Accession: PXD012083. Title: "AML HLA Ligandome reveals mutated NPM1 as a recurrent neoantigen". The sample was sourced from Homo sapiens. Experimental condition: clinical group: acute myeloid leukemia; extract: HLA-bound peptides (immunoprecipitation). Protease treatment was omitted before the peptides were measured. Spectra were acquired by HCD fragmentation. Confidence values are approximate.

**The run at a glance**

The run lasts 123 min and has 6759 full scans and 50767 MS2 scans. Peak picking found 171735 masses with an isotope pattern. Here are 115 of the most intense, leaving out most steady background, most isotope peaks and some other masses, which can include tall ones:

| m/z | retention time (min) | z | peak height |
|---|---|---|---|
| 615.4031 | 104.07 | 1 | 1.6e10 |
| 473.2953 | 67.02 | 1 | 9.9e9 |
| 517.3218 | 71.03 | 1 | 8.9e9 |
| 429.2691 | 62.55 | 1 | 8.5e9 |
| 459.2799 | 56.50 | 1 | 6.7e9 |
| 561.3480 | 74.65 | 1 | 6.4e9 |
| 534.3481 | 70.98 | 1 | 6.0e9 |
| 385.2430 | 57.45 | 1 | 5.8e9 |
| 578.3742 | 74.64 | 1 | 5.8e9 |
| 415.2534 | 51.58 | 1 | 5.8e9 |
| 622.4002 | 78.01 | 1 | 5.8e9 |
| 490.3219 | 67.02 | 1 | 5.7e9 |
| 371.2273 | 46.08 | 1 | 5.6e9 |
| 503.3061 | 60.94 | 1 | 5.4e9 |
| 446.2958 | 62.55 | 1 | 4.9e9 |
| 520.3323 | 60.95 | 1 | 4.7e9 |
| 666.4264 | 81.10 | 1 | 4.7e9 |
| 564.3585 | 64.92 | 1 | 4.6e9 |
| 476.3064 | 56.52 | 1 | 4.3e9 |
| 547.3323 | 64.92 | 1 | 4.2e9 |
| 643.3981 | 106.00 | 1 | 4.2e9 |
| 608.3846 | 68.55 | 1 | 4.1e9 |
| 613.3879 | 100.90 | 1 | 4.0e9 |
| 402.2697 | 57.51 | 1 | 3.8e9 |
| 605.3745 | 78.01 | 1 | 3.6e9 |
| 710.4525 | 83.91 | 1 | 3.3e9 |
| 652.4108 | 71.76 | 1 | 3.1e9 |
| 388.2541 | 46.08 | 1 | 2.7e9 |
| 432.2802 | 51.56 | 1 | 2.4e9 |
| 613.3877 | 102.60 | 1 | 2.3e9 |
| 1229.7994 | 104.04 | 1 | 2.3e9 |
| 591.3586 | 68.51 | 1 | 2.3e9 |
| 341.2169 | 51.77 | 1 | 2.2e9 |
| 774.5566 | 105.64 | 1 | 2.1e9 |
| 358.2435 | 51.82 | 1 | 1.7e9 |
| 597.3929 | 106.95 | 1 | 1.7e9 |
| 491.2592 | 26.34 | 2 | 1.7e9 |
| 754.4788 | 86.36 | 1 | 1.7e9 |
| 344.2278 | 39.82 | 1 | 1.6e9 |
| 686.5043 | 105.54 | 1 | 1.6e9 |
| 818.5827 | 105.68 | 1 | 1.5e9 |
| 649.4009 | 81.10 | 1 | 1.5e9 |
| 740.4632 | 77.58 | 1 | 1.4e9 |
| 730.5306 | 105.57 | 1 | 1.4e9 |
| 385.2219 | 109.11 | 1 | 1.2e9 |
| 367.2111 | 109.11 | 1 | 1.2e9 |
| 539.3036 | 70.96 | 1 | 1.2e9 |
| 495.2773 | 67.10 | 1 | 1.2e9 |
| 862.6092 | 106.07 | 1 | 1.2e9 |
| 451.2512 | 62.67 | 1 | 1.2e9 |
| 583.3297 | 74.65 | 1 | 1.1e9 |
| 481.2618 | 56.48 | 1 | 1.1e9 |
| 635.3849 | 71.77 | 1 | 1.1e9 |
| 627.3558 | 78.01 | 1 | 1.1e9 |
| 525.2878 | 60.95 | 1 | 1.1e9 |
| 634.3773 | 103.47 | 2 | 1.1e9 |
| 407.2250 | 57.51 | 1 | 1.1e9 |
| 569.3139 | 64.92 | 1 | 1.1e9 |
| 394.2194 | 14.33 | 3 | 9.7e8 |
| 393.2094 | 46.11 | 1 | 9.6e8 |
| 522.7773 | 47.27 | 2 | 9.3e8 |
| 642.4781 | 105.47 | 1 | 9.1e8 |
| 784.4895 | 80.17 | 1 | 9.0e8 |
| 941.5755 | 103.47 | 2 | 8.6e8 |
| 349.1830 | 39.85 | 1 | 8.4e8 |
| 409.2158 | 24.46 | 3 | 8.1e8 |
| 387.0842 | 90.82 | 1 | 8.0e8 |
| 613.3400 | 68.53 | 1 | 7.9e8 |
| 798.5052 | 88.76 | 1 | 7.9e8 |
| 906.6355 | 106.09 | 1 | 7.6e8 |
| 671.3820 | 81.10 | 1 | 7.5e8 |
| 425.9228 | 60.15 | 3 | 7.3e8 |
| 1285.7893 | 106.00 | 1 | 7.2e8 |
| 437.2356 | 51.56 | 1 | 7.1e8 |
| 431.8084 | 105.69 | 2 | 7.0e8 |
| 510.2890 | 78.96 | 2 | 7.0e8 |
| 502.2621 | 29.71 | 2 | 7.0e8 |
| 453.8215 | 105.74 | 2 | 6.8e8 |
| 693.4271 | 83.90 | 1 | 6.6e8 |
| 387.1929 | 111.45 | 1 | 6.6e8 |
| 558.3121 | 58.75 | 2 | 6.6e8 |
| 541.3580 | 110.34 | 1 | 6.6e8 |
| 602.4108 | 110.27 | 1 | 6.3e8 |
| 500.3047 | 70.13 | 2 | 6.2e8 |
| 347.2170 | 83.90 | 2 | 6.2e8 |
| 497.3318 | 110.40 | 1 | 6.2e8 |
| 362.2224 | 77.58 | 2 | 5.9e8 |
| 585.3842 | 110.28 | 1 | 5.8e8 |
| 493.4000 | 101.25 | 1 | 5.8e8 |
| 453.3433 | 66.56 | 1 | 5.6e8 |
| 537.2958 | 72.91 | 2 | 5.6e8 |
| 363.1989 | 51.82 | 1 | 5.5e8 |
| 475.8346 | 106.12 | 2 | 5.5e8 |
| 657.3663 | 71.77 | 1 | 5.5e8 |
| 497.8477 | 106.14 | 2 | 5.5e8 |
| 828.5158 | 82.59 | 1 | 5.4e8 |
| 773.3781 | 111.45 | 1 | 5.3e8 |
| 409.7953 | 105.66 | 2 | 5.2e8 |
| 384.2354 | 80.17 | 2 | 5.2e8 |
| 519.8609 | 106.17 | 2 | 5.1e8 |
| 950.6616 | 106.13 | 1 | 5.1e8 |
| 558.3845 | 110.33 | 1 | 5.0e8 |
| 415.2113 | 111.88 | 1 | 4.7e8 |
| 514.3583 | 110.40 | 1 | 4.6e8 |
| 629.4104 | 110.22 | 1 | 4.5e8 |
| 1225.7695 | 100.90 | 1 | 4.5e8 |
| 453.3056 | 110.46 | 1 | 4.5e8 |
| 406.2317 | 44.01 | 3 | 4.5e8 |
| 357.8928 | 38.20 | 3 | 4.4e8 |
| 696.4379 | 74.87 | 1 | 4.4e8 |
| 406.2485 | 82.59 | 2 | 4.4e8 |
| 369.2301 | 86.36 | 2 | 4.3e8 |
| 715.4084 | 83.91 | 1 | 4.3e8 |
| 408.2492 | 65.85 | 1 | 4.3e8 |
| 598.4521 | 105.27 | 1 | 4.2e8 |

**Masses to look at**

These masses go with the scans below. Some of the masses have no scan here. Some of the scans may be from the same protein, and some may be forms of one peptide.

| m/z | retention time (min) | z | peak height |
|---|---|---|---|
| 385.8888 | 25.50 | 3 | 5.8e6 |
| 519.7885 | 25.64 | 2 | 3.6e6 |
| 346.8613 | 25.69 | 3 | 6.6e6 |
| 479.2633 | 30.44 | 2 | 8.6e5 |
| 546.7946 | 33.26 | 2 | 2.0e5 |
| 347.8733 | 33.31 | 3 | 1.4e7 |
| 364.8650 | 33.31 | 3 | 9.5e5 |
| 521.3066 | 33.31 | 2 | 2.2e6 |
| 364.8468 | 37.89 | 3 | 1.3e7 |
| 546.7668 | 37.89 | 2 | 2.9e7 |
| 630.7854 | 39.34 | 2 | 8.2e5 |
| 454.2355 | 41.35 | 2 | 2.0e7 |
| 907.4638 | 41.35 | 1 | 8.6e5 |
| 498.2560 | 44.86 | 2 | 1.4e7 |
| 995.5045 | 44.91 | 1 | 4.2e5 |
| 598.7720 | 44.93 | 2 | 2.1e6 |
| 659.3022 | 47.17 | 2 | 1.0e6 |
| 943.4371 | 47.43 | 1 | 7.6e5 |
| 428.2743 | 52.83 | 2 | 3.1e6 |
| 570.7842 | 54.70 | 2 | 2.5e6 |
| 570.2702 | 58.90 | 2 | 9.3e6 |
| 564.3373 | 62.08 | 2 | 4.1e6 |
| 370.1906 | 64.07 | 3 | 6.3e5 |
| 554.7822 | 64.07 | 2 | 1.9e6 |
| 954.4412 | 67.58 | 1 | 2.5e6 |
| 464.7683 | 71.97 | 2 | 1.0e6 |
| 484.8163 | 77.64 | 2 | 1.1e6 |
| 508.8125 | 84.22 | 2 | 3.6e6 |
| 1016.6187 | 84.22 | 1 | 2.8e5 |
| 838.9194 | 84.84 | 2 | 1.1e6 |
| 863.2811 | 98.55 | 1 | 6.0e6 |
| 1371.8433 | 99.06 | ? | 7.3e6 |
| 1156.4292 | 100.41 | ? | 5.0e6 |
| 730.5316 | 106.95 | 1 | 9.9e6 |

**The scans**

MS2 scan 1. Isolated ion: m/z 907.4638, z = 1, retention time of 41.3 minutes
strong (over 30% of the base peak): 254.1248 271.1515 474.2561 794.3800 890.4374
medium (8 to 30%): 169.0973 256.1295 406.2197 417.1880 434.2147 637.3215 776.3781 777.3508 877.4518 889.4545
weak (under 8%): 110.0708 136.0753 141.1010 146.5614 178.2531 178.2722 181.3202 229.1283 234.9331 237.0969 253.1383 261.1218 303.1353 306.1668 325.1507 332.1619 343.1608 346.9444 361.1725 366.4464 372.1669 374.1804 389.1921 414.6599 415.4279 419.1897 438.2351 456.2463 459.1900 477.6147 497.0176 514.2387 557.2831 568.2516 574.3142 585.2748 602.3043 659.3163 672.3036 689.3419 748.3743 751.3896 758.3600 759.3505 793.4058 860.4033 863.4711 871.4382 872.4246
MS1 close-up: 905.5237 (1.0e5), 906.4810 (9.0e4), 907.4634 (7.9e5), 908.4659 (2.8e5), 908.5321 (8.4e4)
Proposed peptide: NRYPASSL
Probability: 99%
Alternatives: none
Fragment annotation: [(136.0753, "imm Y"), (141.1010, "int PA-CO"), (169.0973, "int PA"), (256.1295, "int PAS"), (261.1218, "int YP"), (271.1515, "b2"), (306.1668, "y3"), (332.1619, "int YPA"), (343.1608, "int PASS"), (406.2197, "a3"), (419.1897, "int YPAS"), (434.2147, "b3"), (456.2463, "y5-H2O"), (474.2561, "y5"), (514.2387, "b4-NH3"), (574.3142, "a5"), (585.2748, "b5-NH3"), (602.3043, "b5"), (637.3215, "y6"), (672.3036, "b6-NH3"), (689.3419, "b6"), (748.3743, "a7"), (758.3600, "b7-H2O"), (759.3505, "b7-NH3"), (776.3781, "b7"), (889.4545, "precursor-H2O"), (890.4374, "precursor-NH3")]

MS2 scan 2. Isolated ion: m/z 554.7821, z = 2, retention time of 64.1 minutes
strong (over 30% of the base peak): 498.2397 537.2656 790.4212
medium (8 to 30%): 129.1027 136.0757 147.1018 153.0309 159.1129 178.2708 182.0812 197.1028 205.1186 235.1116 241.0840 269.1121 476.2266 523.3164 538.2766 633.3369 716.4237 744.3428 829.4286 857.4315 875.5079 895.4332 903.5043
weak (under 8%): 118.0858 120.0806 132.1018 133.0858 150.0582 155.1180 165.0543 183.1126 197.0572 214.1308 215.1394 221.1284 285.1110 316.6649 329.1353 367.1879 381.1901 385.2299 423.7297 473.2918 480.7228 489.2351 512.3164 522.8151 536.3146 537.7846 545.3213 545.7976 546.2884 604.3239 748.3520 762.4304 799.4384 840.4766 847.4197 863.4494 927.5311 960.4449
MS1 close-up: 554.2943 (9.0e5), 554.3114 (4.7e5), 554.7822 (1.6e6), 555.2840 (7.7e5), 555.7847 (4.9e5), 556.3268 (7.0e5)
Proposed peptide: GRFDREICL
Probability: 98%
Alternatives: none
Fragment annotation: [(120.0806, "imm F"), (132.1018, "y1"), (197.1028, "b2-NH3"), (214.1308, "b2"), (235.1116, "y2"), (316.6649, "b5 2+"), (381.1901, "b6 2+"), (476.2266, "b4"), (480.7228, "b8-NH3 2+"), (489.2351, "b8 2+"), (633.3369, "y5"), (744.3428, "b6-NH3"), (748.3520, "y6"), (857.4315, "b7-NH3"), (895.4332, "y7"), (960.4449, "b8-NH3")]

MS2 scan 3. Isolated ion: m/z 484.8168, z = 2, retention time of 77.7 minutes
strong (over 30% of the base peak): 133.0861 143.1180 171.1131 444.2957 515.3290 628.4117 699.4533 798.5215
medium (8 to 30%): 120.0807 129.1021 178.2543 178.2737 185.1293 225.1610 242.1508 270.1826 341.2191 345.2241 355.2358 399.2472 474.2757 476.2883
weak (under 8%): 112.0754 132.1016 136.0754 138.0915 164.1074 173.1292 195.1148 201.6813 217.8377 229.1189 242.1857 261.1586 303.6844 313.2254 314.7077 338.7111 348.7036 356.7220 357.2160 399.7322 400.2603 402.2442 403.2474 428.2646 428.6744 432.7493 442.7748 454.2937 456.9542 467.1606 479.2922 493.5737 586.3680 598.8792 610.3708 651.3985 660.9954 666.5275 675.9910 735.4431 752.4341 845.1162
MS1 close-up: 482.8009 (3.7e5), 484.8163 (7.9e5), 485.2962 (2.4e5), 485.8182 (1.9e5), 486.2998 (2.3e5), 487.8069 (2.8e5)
Proposed peptide: AVVALAVGRL
Probability: 99%
Alternatives: none
Fragment annotation: [(132.1016, "y1"), (143.1180, "a2"), (171.1131, "b2"), (185.1293, "int AL"), (242.1857, "a3"), (270.1826, "b3"), (313.2254, "a4"), (314.7077, "y6 2+"), (341.2191, "b4"), (345.2241, "y3"), (355.2358, "int VALA"), (444.2957, "y4"), (515.3290, "y5"), (628.4117, "y6"), (699.4533, "y7"), (798.5215, "y8")]

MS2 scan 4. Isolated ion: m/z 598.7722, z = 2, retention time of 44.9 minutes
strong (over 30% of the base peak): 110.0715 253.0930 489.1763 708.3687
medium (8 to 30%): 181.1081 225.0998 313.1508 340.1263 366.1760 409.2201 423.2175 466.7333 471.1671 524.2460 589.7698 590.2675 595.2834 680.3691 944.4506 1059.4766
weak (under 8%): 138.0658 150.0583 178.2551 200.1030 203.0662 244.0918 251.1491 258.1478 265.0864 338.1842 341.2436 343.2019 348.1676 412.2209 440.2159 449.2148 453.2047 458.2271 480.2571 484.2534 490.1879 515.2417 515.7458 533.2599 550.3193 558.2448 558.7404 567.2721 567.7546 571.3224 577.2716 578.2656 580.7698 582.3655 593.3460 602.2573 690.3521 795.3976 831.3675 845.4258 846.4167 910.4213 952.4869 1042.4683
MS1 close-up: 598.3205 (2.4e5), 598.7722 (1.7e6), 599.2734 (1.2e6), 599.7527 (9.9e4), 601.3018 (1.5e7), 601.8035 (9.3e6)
Proposed peptide: HDLTQIHSDM
Probability: 99%
Alternatives: none
Fragment annotation: [(110.0715, "imm H"), (150.0583, "y1"), (203.0662, "int SD"), (225.0998, "a2"), (251.1491, "int IH"), (253.0930, "b2"), (265.0864, "y2"), (338.1842, "a3"), (340.1263, "int HSD"), (348.1676, "b3-H2O"), (366.1760, "b3"), (423.2175, "b7 2+"), (449.2148, "b4-H2O"), (458.2271, "int DLTQ"), (466.7333, "b8 2+"), (471.1671, "y4-H2O"), (480.2571, "int TQIH"), (489.1763, "y4"), (515.2417, "b9-H2O 2+"), (515.7458, "b9-H2O 2+ isotope"), (524.2460, "b9 2+"), (577.2716, "b5-H2O"), (589.7698, "precursor-H2O 2+"), (590.2675, "precursor-H2O 2+ isotope"), (595.2834, "b5"), (602.2573, "y5"), (680.3691, "a6"), (690.3521, "b6-H2O"), (708.3687, "b6"), (831.3675, "y7"), (845.4258, "b7"), (944.4506, "y8"), (1059.4766, "y9")]

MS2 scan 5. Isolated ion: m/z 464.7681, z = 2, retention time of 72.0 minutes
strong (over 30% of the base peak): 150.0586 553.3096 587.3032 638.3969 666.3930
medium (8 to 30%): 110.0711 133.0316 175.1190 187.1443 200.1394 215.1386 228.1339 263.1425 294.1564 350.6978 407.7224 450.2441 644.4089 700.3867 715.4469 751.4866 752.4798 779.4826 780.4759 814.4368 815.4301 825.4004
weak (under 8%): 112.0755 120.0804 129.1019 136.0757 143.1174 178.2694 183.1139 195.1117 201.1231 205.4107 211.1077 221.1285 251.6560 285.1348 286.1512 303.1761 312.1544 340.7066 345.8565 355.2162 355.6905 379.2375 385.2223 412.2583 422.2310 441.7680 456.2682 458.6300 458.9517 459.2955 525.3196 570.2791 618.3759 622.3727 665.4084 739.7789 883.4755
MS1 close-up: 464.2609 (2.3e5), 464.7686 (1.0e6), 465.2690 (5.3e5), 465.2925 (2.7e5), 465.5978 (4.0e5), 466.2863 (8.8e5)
Proposed peptide: ERVPAILM
Probability: 95%
Alternatives: none
Fragment annotation: [(150.0586, "y1"), (263.1425, "y2"), (286.1512, "b2"), (385.2223, "b3"), (553.3096, "b5"), (638.3969, "a6"), (666.3930, "b6"), (751.4866, "a7"), (779.4826, "b7")]

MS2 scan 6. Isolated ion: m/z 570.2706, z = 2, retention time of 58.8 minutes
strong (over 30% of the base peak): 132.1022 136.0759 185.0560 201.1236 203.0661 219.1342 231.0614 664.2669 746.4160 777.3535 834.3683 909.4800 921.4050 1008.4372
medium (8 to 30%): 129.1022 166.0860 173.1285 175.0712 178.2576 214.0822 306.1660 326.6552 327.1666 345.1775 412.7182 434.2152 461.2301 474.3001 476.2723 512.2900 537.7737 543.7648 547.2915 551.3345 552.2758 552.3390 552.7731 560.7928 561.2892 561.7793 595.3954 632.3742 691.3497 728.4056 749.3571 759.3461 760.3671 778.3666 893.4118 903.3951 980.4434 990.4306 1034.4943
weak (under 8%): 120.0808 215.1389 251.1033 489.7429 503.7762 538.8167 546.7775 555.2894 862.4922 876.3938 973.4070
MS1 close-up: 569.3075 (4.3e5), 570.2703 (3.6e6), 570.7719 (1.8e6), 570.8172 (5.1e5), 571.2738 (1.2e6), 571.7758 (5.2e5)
Proposed peptide: DDYNRIGSSL
Probability: 99%
Alternatives: none
Fragment annotation: [(132.1022, "y1"), (136.0759, "imm Y"), (175.0712, "int SS"), (201.1236, "y2-H2O"), (203.0661, "a2"), (219.1342, "y2"), (231.0614, "b2"), (306.1660, "y3"), (345.1775, "y4-H2O"), (434.2152, "int YNR"), (476.2723, "y5"), (632.3742, "y6"), (664.2669, "b5"), (728.4056, "y7-H2O"), (746.4160, "y7"), (749.3571, "a6"), (759.3461, "b6-H2O"), (777.3535, "b6"), (834.3683, "b7"), (893.4118, "a8"), (903.3951, "b8-H2O"), (909.4800, "y8"), (921.4050, "b8"), (980.4434, "a9"), (990.4306, "b9-H2O"), (1008.4372, "b9")]

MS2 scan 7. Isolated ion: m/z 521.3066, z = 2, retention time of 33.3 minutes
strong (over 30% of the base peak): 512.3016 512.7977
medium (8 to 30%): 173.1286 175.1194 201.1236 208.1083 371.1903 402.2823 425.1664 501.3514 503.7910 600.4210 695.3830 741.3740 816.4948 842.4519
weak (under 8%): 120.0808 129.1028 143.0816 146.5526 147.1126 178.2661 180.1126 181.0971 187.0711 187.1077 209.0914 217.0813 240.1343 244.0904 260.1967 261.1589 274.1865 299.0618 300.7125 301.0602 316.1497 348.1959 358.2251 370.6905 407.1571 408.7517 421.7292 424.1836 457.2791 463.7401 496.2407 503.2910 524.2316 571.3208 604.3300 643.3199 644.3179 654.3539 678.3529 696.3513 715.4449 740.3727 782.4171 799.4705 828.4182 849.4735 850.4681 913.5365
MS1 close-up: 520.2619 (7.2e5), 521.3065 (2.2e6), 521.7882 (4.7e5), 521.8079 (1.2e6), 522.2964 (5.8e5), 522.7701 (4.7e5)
Proposed peptide: QPTDVVKVR
Probability: 99%
Alternatives: none
Fragment annotation: [(175.1194, "y1"), (208.1083, "b2-H2O"), (209.0914, "b2-NH3"), (217.0813, "int TD"), (274.1865, "y2"), (300.7125, "y5 2+"), (316.1497, "int TDV"), (358.2251, "y6 2+"), (402.2823, "y3"), (408.7517, "y7 2+"), (424.1836, "b4-H2O"), (425.1664, "b4-NH3"), (457.2791, "y8 2+"), (501.3514, "y4"), (512.3016, "precursor-H2O 2+"), (512.7977, "precursor-NH3 2+"), (524.2316, "b5-NH3"), (600.4210, "y5"), (715.4449, "y6"), (799.4705, "y7-NH3"), (816.4948, "y7"), (849.4735, "b8-H2O"), (850.4681, "b8-NH3"), (913.5365, "y8")]

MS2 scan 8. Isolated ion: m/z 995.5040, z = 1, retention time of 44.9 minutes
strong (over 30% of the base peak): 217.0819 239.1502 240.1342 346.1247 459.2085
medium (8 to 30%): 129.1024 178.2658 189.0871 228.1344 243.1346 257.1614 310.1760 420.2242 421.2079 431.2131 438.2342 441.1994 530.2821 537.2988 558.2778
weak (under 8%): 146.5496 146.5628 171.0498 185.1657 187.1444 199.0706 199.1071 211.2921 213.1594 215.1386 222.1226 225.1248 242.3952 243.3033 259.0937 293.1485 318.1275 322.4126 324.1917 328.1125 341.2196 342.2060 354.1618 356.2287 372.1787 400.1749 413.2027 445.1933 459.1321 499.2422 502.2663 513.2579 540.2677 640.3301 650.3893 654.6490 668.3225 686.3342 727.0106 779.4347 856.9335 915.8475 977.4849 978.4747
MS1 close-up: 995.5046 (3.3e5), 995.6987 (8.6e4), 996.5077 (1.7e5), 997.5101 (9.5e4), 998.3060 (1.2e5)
Proposed peptide: SEELVQKY
Probability: 99%
Alternatives: none
Fragment annotation: [(185.1657, "int LV-CO"), (189.0871, "a2"), (213.1594, "int LV"), (215.1386, "int EL-CO"), (217.0819, "b2"), (225.1248, "int EL-H2O"), (228.1344, "int VQ"), (243.1346, "int EL"), (257.1614, "int QK"), (259.0937, "int EE"), (310.1760, "y2"), (318.1275, "a3"), (341.2196, "int LVQ"), (346.1247, "b3"), (356.2287, "int VQK"), (372.1787, "int EEL"), (420.2242, "y3-H2O"), (431.2131, "a4"), (438.2342, "y3"), (441.1994, "b4-H2O"), (459.2085, "b4"), (530.2821, "a5"), (537.2988, "y4"), (540.2677, "b5-H2O"), (558.2778, "b5"), (650.3893, "y5"), (668.3225, "b6-H2O"), (686.3342, "b6"), (779.4347, "y6"), (977.4849, "precursor-H2O"), (978.4747, "precursor-NH3")]

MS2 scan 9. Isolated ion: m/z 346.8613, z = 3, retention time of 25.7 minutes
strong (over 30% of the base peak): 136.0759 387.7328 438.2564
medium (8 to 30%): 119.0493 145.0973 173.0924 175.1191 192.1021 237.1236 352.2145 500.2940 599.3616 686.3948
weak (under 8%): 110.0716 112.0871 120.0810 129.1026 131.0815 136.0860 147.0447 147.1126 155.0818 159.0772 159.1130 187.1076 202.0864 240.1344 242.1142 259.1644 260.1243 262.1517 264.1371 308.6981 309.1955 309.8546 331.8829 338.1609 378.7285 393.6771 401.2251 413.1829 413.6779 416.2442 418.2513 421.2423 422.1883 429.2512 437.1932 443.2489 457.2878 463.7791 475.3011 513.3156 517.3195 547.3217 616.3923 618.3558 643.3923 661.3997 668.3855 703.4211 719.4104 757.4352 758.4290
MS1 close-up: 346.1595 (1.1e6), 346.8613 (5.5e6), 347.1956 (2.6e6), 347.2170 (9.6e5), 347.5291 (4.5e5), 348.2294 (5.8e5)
Proposed peptide: YTASVVRSR
Probability: 99%
Alternatives: none
Fragment annotation: [(112.0871, "imm R-NH3"), (131.0815, "int AS-CO"), (136.0759, "imm Y"), (145.0973, "int TA-CO"), (155.0818, "int TA-H2O"), (159.0772, "int AS"), (159.1130, "int SV-CO"), (173.0924, "int TA"), (175.1191, "y1"), (187.1076, "int SV"), (237.1236, "a2"), (242.1142, "int TAS-H2O"), (259.1644, "y4 2+"), (260.1243, "int TAS"), (262.1517, "y2"), (308.6981, "y5 2+"), (352.2145, "y6 2+"), (378.7285, "y7-H2O 2+"), (387.7328, "y7 2+"), (401.2251, "y3-NH3"), (418.2513, "y3"), (429.2512, "y8-H2O 2+"), (438.2564, "y8 2+"), (500.2940, "y4-NH3"), (517.3195, "y4"), (599.3616, "y5-NH3"), (616.3923, "y5"), (686.3948, "y6-NH3"), (703.4211, "y6"), (757.4352, "y7-NH3")]

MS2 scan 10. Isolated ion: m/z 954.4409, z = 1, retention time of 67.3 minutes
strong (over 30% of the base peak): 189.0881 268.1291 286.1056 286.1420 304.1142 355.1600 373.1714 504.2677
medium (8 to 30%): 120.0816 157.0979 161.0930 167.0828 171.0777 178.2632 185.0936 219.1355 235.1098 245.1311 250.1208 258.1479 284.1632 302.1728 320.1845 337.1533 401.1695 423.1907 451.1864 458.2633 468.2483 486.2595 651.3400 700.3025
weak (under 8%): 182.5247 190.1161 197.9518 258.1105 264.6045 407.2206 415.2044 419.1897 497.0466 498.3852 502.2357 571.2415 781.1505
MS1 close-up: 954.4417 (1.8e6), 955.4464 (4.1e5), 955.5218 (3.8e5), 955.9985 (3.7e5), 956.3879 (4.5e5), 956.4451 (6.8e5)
Proposed peptide: STDFPSTSI
Probability: 99%
Alternatives: none
Fragment annotation: [(120.0816, "imm F"), (161.0930, "a2"), (189.0881, "b2"), (219.1355, "y2"), (268.1291, "int PST-H2O"), (286.1420, "int PST"), (302.1728, "y3-H2O"), (304.1142, "b3"), (320.1845, "y3"), (373.1714, "int PSTS"), (407.2206, "y4"), (423.1907, "a4"), (451.1864, "b4"), (486.2595, "y5-H2O"), (504.2677, "y5"), (651.3400, "y6")]

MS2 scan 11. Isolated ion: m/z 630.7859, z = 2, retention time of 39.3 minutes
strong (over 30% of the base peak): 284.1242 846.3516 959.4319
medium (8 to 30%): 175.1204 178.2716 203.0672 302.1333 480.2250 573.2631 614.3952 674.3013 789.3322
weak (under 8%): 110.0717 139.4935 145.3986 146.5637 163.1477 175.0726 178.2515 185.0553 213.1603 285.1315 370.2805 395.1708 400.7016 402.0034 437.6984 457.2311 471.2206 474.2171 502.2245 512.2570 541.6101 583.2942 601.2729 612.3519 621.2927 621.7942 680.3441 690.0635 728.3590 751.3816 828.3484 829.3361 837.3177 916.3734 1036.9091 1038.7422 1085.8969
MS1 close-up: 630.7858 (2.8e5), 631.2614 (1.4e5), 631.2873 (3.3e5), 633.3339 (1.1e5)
Proposed peptide: DSVLGDTASCHR
Probability: 99%
Alternatives: none
Fragment annotation: [(110.0717, "imm H"), (175.0726, "a2"), (175.1204, "y1"), (185.0553, "b2-H2O"), (203.0672, "b2"), (213.1603, "int VL"), (284.1242, "b3-H2O"), (302.1333, "b3"), (395.1708, "y7 2+"), (471.2206, "y9-H2O 2+"), (480.2250, "y9 2+"), (502.2245, "y4"), (573.2631, "y5"), (674.3013, "y6"), (789.3322, "y7"), (828.3484, "y8-H2O"), (829.3361, "y8-NH3"), (846.3516, "y8"), (959.4319, "y9")]

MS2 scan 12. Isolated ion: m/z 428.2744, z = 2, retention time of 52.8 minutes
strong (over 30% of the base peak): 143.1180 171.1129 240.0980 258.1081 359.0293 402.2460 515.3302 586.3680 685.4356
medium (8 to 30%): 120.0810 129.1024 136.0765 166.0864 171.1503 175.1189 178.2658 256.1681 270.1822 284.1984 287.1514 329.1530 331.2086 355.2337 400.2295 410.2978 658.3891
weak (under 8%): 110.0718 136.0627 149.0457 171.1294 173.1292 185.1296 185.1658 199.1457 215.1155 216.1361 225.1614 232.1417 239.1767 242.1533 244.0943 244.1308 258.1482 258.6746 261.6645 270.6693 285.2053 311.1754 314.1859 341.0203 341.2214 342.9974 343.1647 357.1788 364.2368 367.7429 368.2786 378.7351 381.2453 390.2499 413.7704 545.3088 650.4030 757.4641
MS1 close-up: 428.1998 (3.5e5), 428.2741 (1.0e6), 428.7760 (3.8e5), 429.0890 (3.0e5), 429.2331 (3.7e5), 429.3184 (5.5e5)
Compared with scan 3, the neutral mass is about 113.08 Da lighter. Shared peaks include that scan's b2, b3 and b4. Moved by the same mass: that scan's y3 to 232.1417 (y2 here), y4 to 331.2086 (y3 here), y5 to 402.2460 (y4 here), y6 to 515.3302 (y5 here), y7 to 586.3680 (y6 here).
Proposed peptide: AVVALAVGR
Probability: 99%
Alternatives: none
Fragment annotation: [(143.1180, "a2"), (171.1129, "b2"), (171.1503, "int VV-CO"), (175.1189, "y1"), (185.1296, "int AL"), (199.1457, "int VV"), (215.1155, "y2-NH3"), (232.1417, "y2"), (256.1681, "int ALA"), (270.1822, "b3"), (284.1984, "int VAL"), (314.1859, "y3-NH3"), (331.2086, "y3"), (341.2214, "b4"), (355.2337, "int VALA"), (402.2460, "y4"), (515.3302, "y5"), (586.3680, "y6"), (685.4356, "y7")]

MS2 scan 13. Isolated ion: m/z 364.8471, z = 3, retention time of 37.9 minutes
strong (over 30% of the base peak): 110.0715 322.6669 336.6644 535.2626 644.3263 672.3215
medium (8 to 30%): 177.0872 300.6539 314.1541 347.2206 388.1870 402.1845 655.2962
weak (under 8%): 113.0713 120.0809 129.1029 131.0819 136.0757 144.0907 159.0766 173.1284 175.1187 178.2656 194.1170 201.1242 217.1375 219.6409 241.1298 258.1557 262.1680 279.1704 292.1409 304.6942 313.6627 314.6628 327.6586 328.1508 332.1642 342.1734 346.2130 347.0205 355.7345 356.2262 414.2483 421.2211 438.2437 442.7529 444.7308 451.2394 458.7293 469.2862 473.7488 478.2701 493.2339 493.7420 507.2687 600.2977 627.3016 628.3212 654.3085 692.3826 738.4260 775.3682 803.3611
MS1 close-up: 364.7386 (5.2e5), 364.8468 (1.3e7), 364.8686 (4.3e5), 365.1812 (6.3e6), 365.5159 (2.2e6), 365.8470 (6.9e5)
Proposed peptide: TRYNHMLSA
Probability: 99%
Alternatives: none
Fragment annotation: [(110.0715, "imm H"), (136.0757, "imm Y"), (159.0766, "y2-H2O"), (173.1284, "int LS-CO"), (177.0872, "y2"), (201.1242, "int LS"), (241.1298, "b2-NH3"), (258.1557, "b2"), (314.1541, "int MLS-H2O"), (327.6586, "b5-H2O 2+"), (328.1508, "b5-NH3 2+"), (332.1642, "int MLS"), (336.6644, "b5 2+"), (402.1845, "b6 2+"), (421.2211, "b3"), (458.7293, "b7 2+"), (493.2339, "b8-H2O 2+"), (507.2687, "a4"), (535.2626, "b4"), (644.3263, "a5"), (654.3085, "b5-H2O"), (655.2962, "b5-NH3"), (672.3215, "b5"), (775.3682, "a6"), (803.3611, "b6")]

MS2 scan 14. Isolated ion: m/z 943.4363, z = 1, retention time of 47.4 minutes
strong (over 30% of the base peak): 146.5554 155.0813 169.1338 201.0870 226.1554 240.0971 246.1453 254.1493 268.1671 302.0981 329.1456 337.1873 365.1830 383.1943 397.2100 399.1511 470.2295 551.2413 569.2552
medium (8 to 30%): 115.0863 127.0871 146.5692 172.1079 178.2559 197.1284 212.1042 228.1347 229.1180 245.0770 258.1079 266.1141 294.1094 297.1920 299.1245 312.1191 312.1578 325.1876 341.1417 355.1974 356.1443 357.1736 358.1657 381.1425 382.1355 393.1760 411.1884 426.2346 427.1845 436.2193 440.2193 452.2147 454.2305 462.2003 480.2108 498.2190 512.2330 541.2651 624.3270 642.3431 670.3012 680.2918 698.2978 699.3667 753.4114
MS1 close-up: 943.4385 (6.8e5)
Proposed peptide: DEGPVAEQV
Probability: 99%
Alternatives: none
Fragment annotation: [(228.1347, "y2-H2O"), (245.0770, "b2"), (246.1453, "y2"), (254.1493, "int GPV"), (268.1671, "int PVA"), (302.0981, "b3"), (325.1876, "int GPVA"), (329.1456, "int AEQ"), (357.1736, "y3-H2O"), (381.1425, "b4-H2O"), (383.1943, "int EGPV"), (397.2100, "int PVAE"), (399.1511, "b4"), (480.2108, "b5-H2O"), (498.2190, "b5"), (541.2651, "a6"), (551.2413, "b6-H2O"), (569.2552, "b6"), (642.3431, "y6"), (670.3012, "a7"), (680.2918, "b7-H2O"), (698.2978, "b7"), (699.3667, "y7")]

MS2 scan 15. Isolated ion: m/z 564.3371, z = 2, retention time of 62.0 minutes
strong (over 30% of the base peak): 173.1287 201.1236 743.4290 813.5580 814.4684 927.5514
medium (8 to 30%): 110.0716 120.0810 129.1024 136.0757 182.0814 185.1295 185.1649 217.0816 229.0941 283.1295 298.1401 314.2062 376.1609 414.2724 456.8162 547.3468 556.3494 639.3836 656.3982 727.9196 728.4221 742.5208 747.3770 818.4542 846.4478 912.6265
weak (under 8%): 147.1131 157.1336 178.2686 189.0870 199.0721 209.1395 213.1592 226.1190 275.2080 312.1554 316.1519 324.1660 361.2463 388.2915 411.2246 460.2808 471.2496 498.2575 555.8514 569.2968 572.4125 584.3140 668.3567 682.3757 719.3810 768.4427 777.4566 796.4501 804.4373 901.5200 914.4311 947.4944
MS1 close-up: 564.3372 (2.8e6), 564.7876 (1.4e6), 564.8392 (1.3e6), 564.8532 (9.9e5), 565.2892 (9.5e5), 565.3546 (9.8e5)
Proposed peptide: TVIASPVDVVK
Probability: 99%
Alternatives: none
Fragment annotation: [(129.1024, "y1-H2O"), (147.1131, "y1"), (157.1336, "int IA-CO"), (173.1287, "a2"), (185.1295, "int IA"), (185.1649, "int VI-CO"), (201.1236, "b2"), (213.1592, "int VI"), (312.1554, "int PVD"), (314.2062, "b3"), (411.2246, "int PVDV"), (460.2808, "y4"), (656.3982, "y6"), (743.4290, "y7"), (796.4501, "y8-H2O"), (814.4684, "y8"), (927.5514, "y9")]

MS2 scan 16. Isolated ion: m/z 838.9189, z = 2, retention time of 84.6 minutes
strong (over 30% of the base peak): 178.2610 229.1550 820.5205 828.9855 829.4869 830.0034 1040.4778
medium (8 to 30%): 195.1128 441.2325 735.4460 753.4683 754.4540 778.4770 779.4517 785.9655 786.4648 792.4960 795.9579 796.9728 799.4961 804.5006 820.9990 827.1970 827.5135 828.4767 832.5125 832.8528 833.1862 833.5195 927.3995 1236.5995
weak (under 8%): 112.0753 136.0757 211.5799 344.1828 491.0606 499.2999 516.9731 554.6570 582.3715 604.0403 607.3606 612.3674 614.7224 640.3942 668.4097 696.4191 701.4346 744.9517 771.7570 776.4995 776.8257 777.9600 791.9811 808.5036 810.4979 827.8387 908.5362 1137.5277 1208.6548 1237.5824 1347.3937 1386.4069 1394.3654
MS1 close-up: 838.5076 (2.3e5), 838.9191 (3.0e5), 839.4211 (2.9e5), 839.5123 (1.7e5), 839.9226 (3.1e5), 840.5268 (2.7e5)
Proposed peptide: TQIHSDMNLPVPDPI
Probability: 90%
Alternatives: none
Fragment annotation: [(229.1550, "y2"), (344.1828, "y3"), (441.2325, "y4"), (927.3995, "b8"), (1040.4778, "b9"), (1137.5277, "b10"), (1236.5995, "b11")]

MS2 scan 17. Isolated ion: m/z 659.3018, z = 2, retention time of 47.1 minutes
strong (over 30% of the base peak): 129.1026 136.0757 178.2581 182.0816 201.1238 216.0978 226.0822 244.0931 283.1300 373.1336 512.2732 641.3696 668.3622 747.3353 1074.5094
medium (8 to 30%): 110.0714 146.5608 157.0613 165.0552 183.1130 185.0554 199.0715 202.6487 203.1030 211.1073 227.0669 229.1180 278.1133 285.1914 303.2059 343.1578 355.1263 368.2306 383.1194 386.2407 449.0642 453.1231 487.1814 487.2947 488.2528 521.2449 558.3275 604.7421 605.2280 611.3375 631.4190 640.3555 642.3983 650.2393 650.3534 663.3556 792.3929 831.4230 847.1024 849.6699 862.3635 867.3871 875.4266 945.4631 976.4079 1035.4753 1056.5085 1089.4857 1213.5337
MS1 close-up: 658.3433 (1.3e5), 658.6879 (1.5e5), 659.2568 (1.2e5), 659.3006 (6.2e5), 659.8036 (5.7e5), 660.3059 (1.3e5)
Proposed peptide: NEENYGVKTTY
Probability: 99%
Alternatives: none
Fragment annotation: [(136.0757, "imm Y"), (182.0816, "y1"), (203.1030, "int TT"), (216.0978, "a2"), (226.0822, "b2-H2O"), (227.0669, "b2-NH3"), (244.0931, "b2"), (278.1133, "int NY"), (283.1300, "y2"), (285.1914, "int GVK"), (355.1263, "b3-H2O"), (373.1336, "b3"), (386.2407, "int GVKT"), (487.1814, "b4"), (512.2732, "y4"), (611.3375, "y5"), (650.2393, "b5"), (650.3534, "y6-H2O"), (668.3622, "y6"), (831.4230, "y7"), (945.4631, "y8"), (1035.4753, "b9"), (1056.5085, "y9-H2O"), (1074.5094, "y9")]

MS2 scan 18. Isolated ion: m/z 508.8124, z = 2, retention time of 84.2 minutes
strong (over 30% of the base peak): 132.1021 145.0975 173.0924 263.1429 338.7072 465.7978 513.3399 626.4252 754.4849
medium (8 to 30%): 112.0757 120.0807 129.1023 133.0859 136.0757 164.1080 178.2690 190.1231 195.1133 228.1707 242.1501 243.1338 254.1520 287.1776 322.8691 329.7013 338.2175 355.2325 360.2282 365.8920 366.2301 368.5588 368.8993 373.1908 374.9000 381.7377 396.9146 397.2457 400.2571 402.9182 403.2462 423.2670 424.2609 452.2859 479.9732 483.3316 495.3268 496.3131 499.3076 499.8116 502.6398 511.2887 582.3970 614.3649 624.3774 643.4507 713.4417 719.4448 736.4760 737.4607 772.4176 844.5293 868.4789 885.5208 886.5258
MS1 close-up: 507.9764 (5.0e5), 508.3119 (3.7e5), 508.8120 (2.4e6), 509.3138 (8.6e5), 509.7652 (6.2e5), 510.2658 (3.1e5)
Proposed peptide: ATVKIIQML
Probability: 99%
Alternatives: none
Fragment annotation: [(132.1021, "y1"), (145.0975, "a2"), (173.0924, "b2"), (228.1707, "int VK"), (242.1501, "int IQ"), (254.1520, "b3-H2O"), (263.1429, "y2"), (355.2325, "int IIQ"), (373.1908, "y3-H2O"), (400.2571, "b4"), (483.3316, "int KIIQ"), (495.3268, "b5-H2O"), (496.3131, "b5-NH3"), (499.8116, "precursor-H2O 2+"), (513.3399, "b5"), (626.4252, "b6"), (736.4760, "b7-H2O"), (737.4607, "b7-NH3"), (754.4849, "b7"), (844.5293, "y7"), (885.5208, "b8")]

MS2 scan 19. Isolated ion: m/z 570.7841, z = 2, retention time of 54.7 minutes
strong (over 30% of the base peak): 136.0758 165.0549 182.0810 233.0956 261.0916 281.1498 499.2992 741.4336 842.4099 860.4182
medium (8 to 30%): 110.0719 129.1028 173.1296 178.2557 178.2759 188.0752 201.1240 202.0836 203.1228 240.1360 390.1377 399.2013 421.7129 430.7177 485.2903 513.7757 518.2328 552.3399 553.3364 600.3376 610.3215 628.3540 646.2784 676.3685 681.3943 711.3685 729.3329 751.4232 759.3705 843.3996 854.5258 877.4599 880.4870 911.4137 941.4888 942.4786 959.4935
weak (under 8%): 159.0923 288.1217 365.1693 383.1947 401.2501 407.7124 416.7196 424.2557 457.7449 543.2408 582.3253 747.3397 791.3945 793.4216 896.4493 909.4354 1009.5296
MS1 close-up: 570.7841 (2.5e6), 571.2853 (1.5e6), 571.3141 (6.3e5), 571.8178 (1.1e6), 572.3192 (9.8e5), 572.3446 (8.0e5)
Proposed peptide: MEEKQLTVY
Probability: 99%
Alternatives: none
Fragment annotation: [(136.0758, "imm Y"), (173.1296, "int TV-CO"), (182.0810, "y1"), (201.1240, "int TV"), (233.0956, "a2"), (261.0916, "b2"), (281.1498, "y2"), (390.1377, "b3"), (421.7129, "b7-H2O 2+"), (430.7177, "b7 2+"), (518.2328, "b4"), (646.2784, "b5"), (751.4232, "y6"), (759.3705, "b6"), (842.4099, "b7-H2O"), (843.3996, "b7-NH3"), (860.4182, "b7"), (880.4870, "y7"), (941.4888, "b8-H2O"), (942.4786, "b8-NH3"), (959.4935, "b8"), (1009.5296, "y8")]

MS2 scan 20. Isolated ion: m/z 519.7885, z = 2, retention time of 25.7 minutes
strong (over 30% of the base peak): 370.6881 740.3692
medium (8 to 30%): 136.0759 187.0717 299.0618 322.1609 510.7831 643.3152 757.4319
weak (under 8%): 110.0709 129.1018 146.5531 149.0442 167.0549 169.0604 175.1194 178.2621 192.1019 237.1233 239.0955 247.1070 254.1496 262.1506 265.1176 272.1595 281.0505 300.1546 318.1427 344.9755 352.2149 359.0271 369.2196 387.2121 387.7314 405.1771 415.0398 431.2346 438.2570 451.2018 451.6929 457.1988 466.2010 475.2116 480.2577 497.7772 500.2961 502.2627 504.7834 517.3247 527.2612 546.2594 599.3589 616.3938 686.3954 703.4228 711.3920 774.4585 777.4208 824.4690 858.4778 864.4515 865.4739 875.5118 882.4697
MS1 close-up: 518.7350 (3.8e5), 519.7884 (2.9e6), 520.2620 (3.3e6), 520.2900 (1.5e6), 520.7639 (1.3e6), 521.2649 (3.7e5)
The same neutral mass as scan 9, in a different charge state and at about the same time. Recurring here: scan 9's y1, y2, y4, y5, y6, y6 2+, y7 2+ and y8 2+.
Proposed peptide: YTASVVRSR
Probability: 99%
Alternatives: none
Fragment annotation: [(136.0759, "imm Y"), (175.1194, "y1"), (237.1233, "a2"), (247.1070, "b2-H2O"), (262.1506, "y2"), (265.1176, "b2"), (318.1427, "b3-H2O"), (352.2149, "y6 2+"), (387.7314, "y7 2+"), (405.1771, "b4-H2O"), (438.2570, "y8 2+"), (500.2961, "y4-NH3"), (510.7831, "precursor-H2O 2+"), (517.3247, "y4"), (599.3589, "y5-NH3"), (616.3938, "y5"), (686.3954, "y6-NH3"), (703.4228, "y6"), (757.4319, "y7-NH3"), (774.4585, "y7"), (777.4208, "b7"), (858.4778, "y8-NH3"), (864.4515, "b8"), (875.5118, "y8")]

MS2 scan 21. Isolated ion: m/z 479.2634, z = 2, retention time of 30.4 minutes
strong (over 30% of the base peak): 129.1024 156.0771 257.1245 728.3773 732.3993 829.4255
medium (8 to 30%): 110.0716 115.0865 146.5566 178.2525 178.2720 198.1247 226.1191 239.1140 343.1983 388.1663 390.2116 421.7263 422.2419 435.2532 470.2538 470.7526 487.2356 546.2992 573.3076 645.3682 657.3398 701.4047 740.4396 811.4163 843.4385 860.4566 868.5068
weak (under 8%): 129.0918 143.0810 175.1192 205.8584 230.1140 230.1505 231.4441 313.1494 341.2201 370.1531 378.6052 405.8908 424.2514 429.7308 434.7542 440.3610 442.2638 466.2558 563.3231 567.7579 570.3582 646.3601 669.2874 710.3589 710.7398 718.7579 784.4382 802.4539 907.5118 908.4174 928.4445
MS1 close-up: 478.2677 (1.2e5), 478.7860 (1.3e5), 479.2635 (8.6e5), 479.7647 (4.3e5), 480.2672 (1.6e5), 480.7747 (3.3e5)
Proposed peptide: KTAGLVMTH
Probability: 99%
Alternatives: none
Fragment annotation: [(110.0716, "imm H"), (156.0771, "y1"), (230.1140, "int TAG"), (230.1505, "b2"), (239.1140, "y2-H2O"), (257.1245, "y2"), (341.2201, "int AGLV"), (343.1983, "int TAGL"), (370.1531, "y3-H2O"), (388.1663, "y3"), (470.2538, "precursor-H2O 2+"), (470.7526, "precursor-NH3 2+"), (487.2356, "y4"), (570.3582, "b6"), (657.3398, "y6"), (701.4047, "b7"), (728.3773, "y7"), (784.4382, "b8-H2O"), (802.4539, "b8"), (811.4163, "y8-H2O"), (829.4255, "y8")]

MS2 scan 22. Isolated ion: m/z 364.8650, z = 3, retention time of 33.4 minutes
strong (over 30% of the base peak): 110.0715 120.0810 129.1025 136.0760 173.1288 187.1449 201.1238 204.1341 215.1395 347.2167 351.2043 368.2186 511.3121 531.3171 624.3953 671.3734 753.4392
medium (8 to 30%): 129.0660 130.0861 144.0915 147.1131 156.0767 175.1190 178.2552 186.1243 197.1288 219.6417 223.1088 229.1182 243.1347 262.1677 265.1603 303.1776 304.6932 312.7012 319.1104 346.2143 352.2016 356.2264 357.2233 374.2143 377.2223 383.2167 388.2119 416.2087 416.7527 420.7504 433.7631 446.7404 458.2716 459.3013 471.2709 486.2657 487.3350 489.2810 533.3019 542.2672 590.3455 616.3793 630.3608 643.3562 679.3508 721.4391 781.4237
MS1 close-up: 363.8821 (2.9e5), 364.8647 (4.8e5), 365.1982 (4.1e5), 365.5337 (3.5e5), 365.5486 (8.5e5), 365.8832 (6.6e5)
Proposed peptide: SIREAGGAFGK
Probability: 99%
Alternatives: none
Fragment annotation: [(120.0810, "imm F"), (129.1025, "y1-H2O"), (130.0861, "y1-NH3"), (147.1131, "y1"), (173.1288, "a2"), (186.1243, "y2-H2O"), (201.1238, "b2"), (204.1341, "y2"), (351.2043, "y3"), (357.2233, "b3"), (446.7404, "y9 2+"), (458.2716, "a4"), (486.2657, "b4")]

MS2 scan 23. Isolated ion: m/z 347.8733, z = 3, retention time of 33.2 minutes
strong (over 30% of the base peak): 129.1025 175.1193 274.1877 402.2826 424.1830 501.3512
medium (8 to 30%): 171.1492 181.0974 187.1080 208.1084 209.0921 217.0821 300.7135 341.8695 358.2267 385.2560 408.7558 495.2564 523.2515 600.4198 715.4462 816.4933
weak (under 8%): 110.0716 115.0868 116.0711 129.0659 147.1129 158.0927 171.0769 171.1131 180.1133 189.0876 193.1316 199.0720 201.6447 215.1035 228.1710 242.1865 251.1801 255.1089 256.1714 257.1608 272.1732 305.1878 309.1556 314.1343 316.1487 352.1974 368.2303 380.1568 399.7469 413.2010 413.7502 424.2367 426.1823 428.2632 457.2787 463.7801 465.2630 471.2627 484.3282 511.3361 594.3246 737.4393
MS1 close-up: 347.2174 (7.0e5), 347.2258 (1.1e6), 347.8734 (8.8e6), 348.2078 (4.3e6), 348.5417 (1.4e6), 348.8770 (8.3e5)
The same neutral mass as scan 7, in a different charge state and at about the same time. The peaks in common include that scan's y3, y4, y5, y5 2+, y6, y6 2+, y7 and y8 2+.
Proposed peptide: QPTDVVKVR
Probability: 99%
Alternatives: none
Fragment annotation: [(158.0927, "y1-NH3"), (175.1193, "y1"), (187.1080, "int DV-CO"), (189.0876, "int TD-CO"), (193.1316, "y3-NH3 2+"), (199.0720, "int TD-H2O"), (201.6447, "y3 2+"), (208.1084, "b2-H2O"), (209.0921, "b2-NH3"), (215.1035, "int DV"), (217.0821, "int TD"), (228.1710, "int VK"), (251.1801, "y4 2+"), (257.1608, "y2-NH3"), (274.1877, "y2"), (300.7135, "y5 2+"), (305.1878, "y8 3+"), (309.1556, "b3-H2O"), (314.1343, "int PTD"), (316.1487, "int TDV"), (341.8695, "precursor-H2O 3+"), (358.2267, "y6 2+"), (385.2560, "y3-NH3"), (399.7469, "y7-H2O 2+"), (402.2826, "y3"), (413.2010, "int PTDV"), (424.1830, "b4-H2O"), (457.2787, "y8 2+"), (484.3282, "y4-NH3"), (501.3512, "y4"), (523.2515, "b5-H2O"), (600.4198, "y5"), (715.4462, "y6"), (816.4933, "y7")]

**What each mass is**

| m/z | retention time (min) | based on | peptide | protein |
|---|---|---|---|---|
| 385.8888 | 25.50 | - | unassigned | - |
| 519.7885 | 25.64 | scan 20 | YTASVVRSR | CREB3L2 |
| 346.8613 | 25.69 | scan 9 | YTASVVRSR | CREB3L2 |
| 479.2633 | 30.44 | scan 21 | KTAGLVMTH | NCAPD2 |
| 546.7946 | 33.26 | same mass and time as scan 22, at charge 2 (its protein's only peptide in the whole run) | SIREAGGAFGK | ATP5IF1 (rests on one peptide) |
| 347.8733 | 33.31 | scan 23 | QPTDVVKVR | UCP2 (or a close relative) |
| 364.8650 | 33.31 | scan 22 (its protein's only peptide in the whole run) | SIREAGGAFGK | ATP5IF1 (rests on one peptide) |
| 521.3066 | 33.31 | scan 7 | QPTDVVKVR | UCP2 (or a close relative) |
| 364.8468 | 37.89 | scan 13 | TRYNHMLSA | NCAPD2 |
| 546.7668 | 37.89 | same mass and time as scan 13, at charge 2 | TRYNHMLSA | NCAPD2 |
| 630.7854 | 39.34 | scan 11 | DSVLGDTASCHR | TMEM59 |
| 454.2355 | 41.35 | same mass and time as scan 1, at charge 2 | NRYPASSL | TMEM59 |
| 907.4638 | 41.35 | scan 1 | NRYPASSL | TMEM59 |
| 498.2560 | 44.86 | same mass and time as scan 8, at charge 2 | SEELVQKY | RTN4 |
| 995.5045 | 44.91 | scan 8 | SEELVQKY | RTN4 |
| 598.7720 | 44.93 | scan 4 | HDLTQIHSDM | PSME3 |
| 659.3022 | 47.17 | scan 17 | NEENYGVKTTY | ATXN2L |
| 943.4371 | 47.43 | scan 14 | DEGPVAEQV | ATXN2L |
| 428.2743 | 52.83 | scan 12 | AVVALAVGR | NCAPD2 |
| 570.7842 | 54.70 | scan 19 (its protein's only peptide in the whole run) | MEEKQLTVY | ZBTB11 (rests on one peptide) |
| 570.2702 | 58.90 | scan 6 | DDYNRIGSSL | SNX6 |
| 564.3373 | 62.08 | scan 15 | TVIASPVDVVK | UCP2 |
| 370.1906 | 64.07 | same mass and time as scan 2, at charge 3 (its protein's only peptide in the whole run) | GRFDREICL | NVL (rests on one peptide) |
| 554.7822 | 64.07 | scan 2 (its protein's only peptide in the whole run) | GRFDREICL | NVL (rests on one peptide) |
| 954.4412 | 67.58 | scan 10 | STDFPSTSI | CREB3L2 |
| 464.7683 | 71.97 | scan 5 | ERVPAILM | NCAPD2 |
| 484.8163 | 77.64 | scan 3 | AVVALAVGRL | NCAPD2 |
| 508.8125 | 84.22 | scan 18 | ATVKIIQML | NCAPD2 |
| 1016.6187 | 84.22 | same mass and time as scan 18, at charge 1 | ATVKIIQML | NCAPD2 |
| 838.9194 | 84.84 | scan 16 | TQIHSDMNLPVPDPI | PSME3 |
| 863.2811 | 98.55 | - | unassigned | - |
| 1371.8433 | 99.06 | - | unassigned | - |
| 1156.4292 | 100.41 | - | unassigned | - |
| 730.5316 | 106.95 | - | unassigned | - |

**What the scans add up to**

- Scans 1 and 11: 2 peptides of Transmembrane protein 59 (TMEM59, Q9BXS4). These scans cover residues 39-50 and 289-296 of its 323 residues.
- Scans 3, 5, 12, 13, 18 and 21: 6 peptides of Condensin complex subunit 1 (NCAPD2, Q15021). These scans cover residues 232-248, 309-316, 404-413 and 1110-1118 of its 1401 residues.
- Scans 4 and 16: 2 peptides of Proteasome activator complex subunit 3 (PSME3, P61289). These scans cover residues 53-70 of its 254 residues.
- Scans 7, 15 and 23: 2 peptides of Dicarboxylate carrier SLC25A8 (UCP2, P55851). These scans cover residues 135-143 and 229-239 of its 309 residues. 1 of the peptides could also come from a close relative.
- Scans 9, 10 and 20: 2 peptides of Cyclic AMP-responsive element-binding protein 3-like protein 2 (CREB3L2, Q70SY1). These scans cover residues 117-125 and 419-427 of its 520 residues.
- Scans 14 and 17: 2 peptides of Ataxin-2-like protein (ATXN2L, Q8WWM7). These scans cover residues 260-270 and 646-654 of its 1075 residues.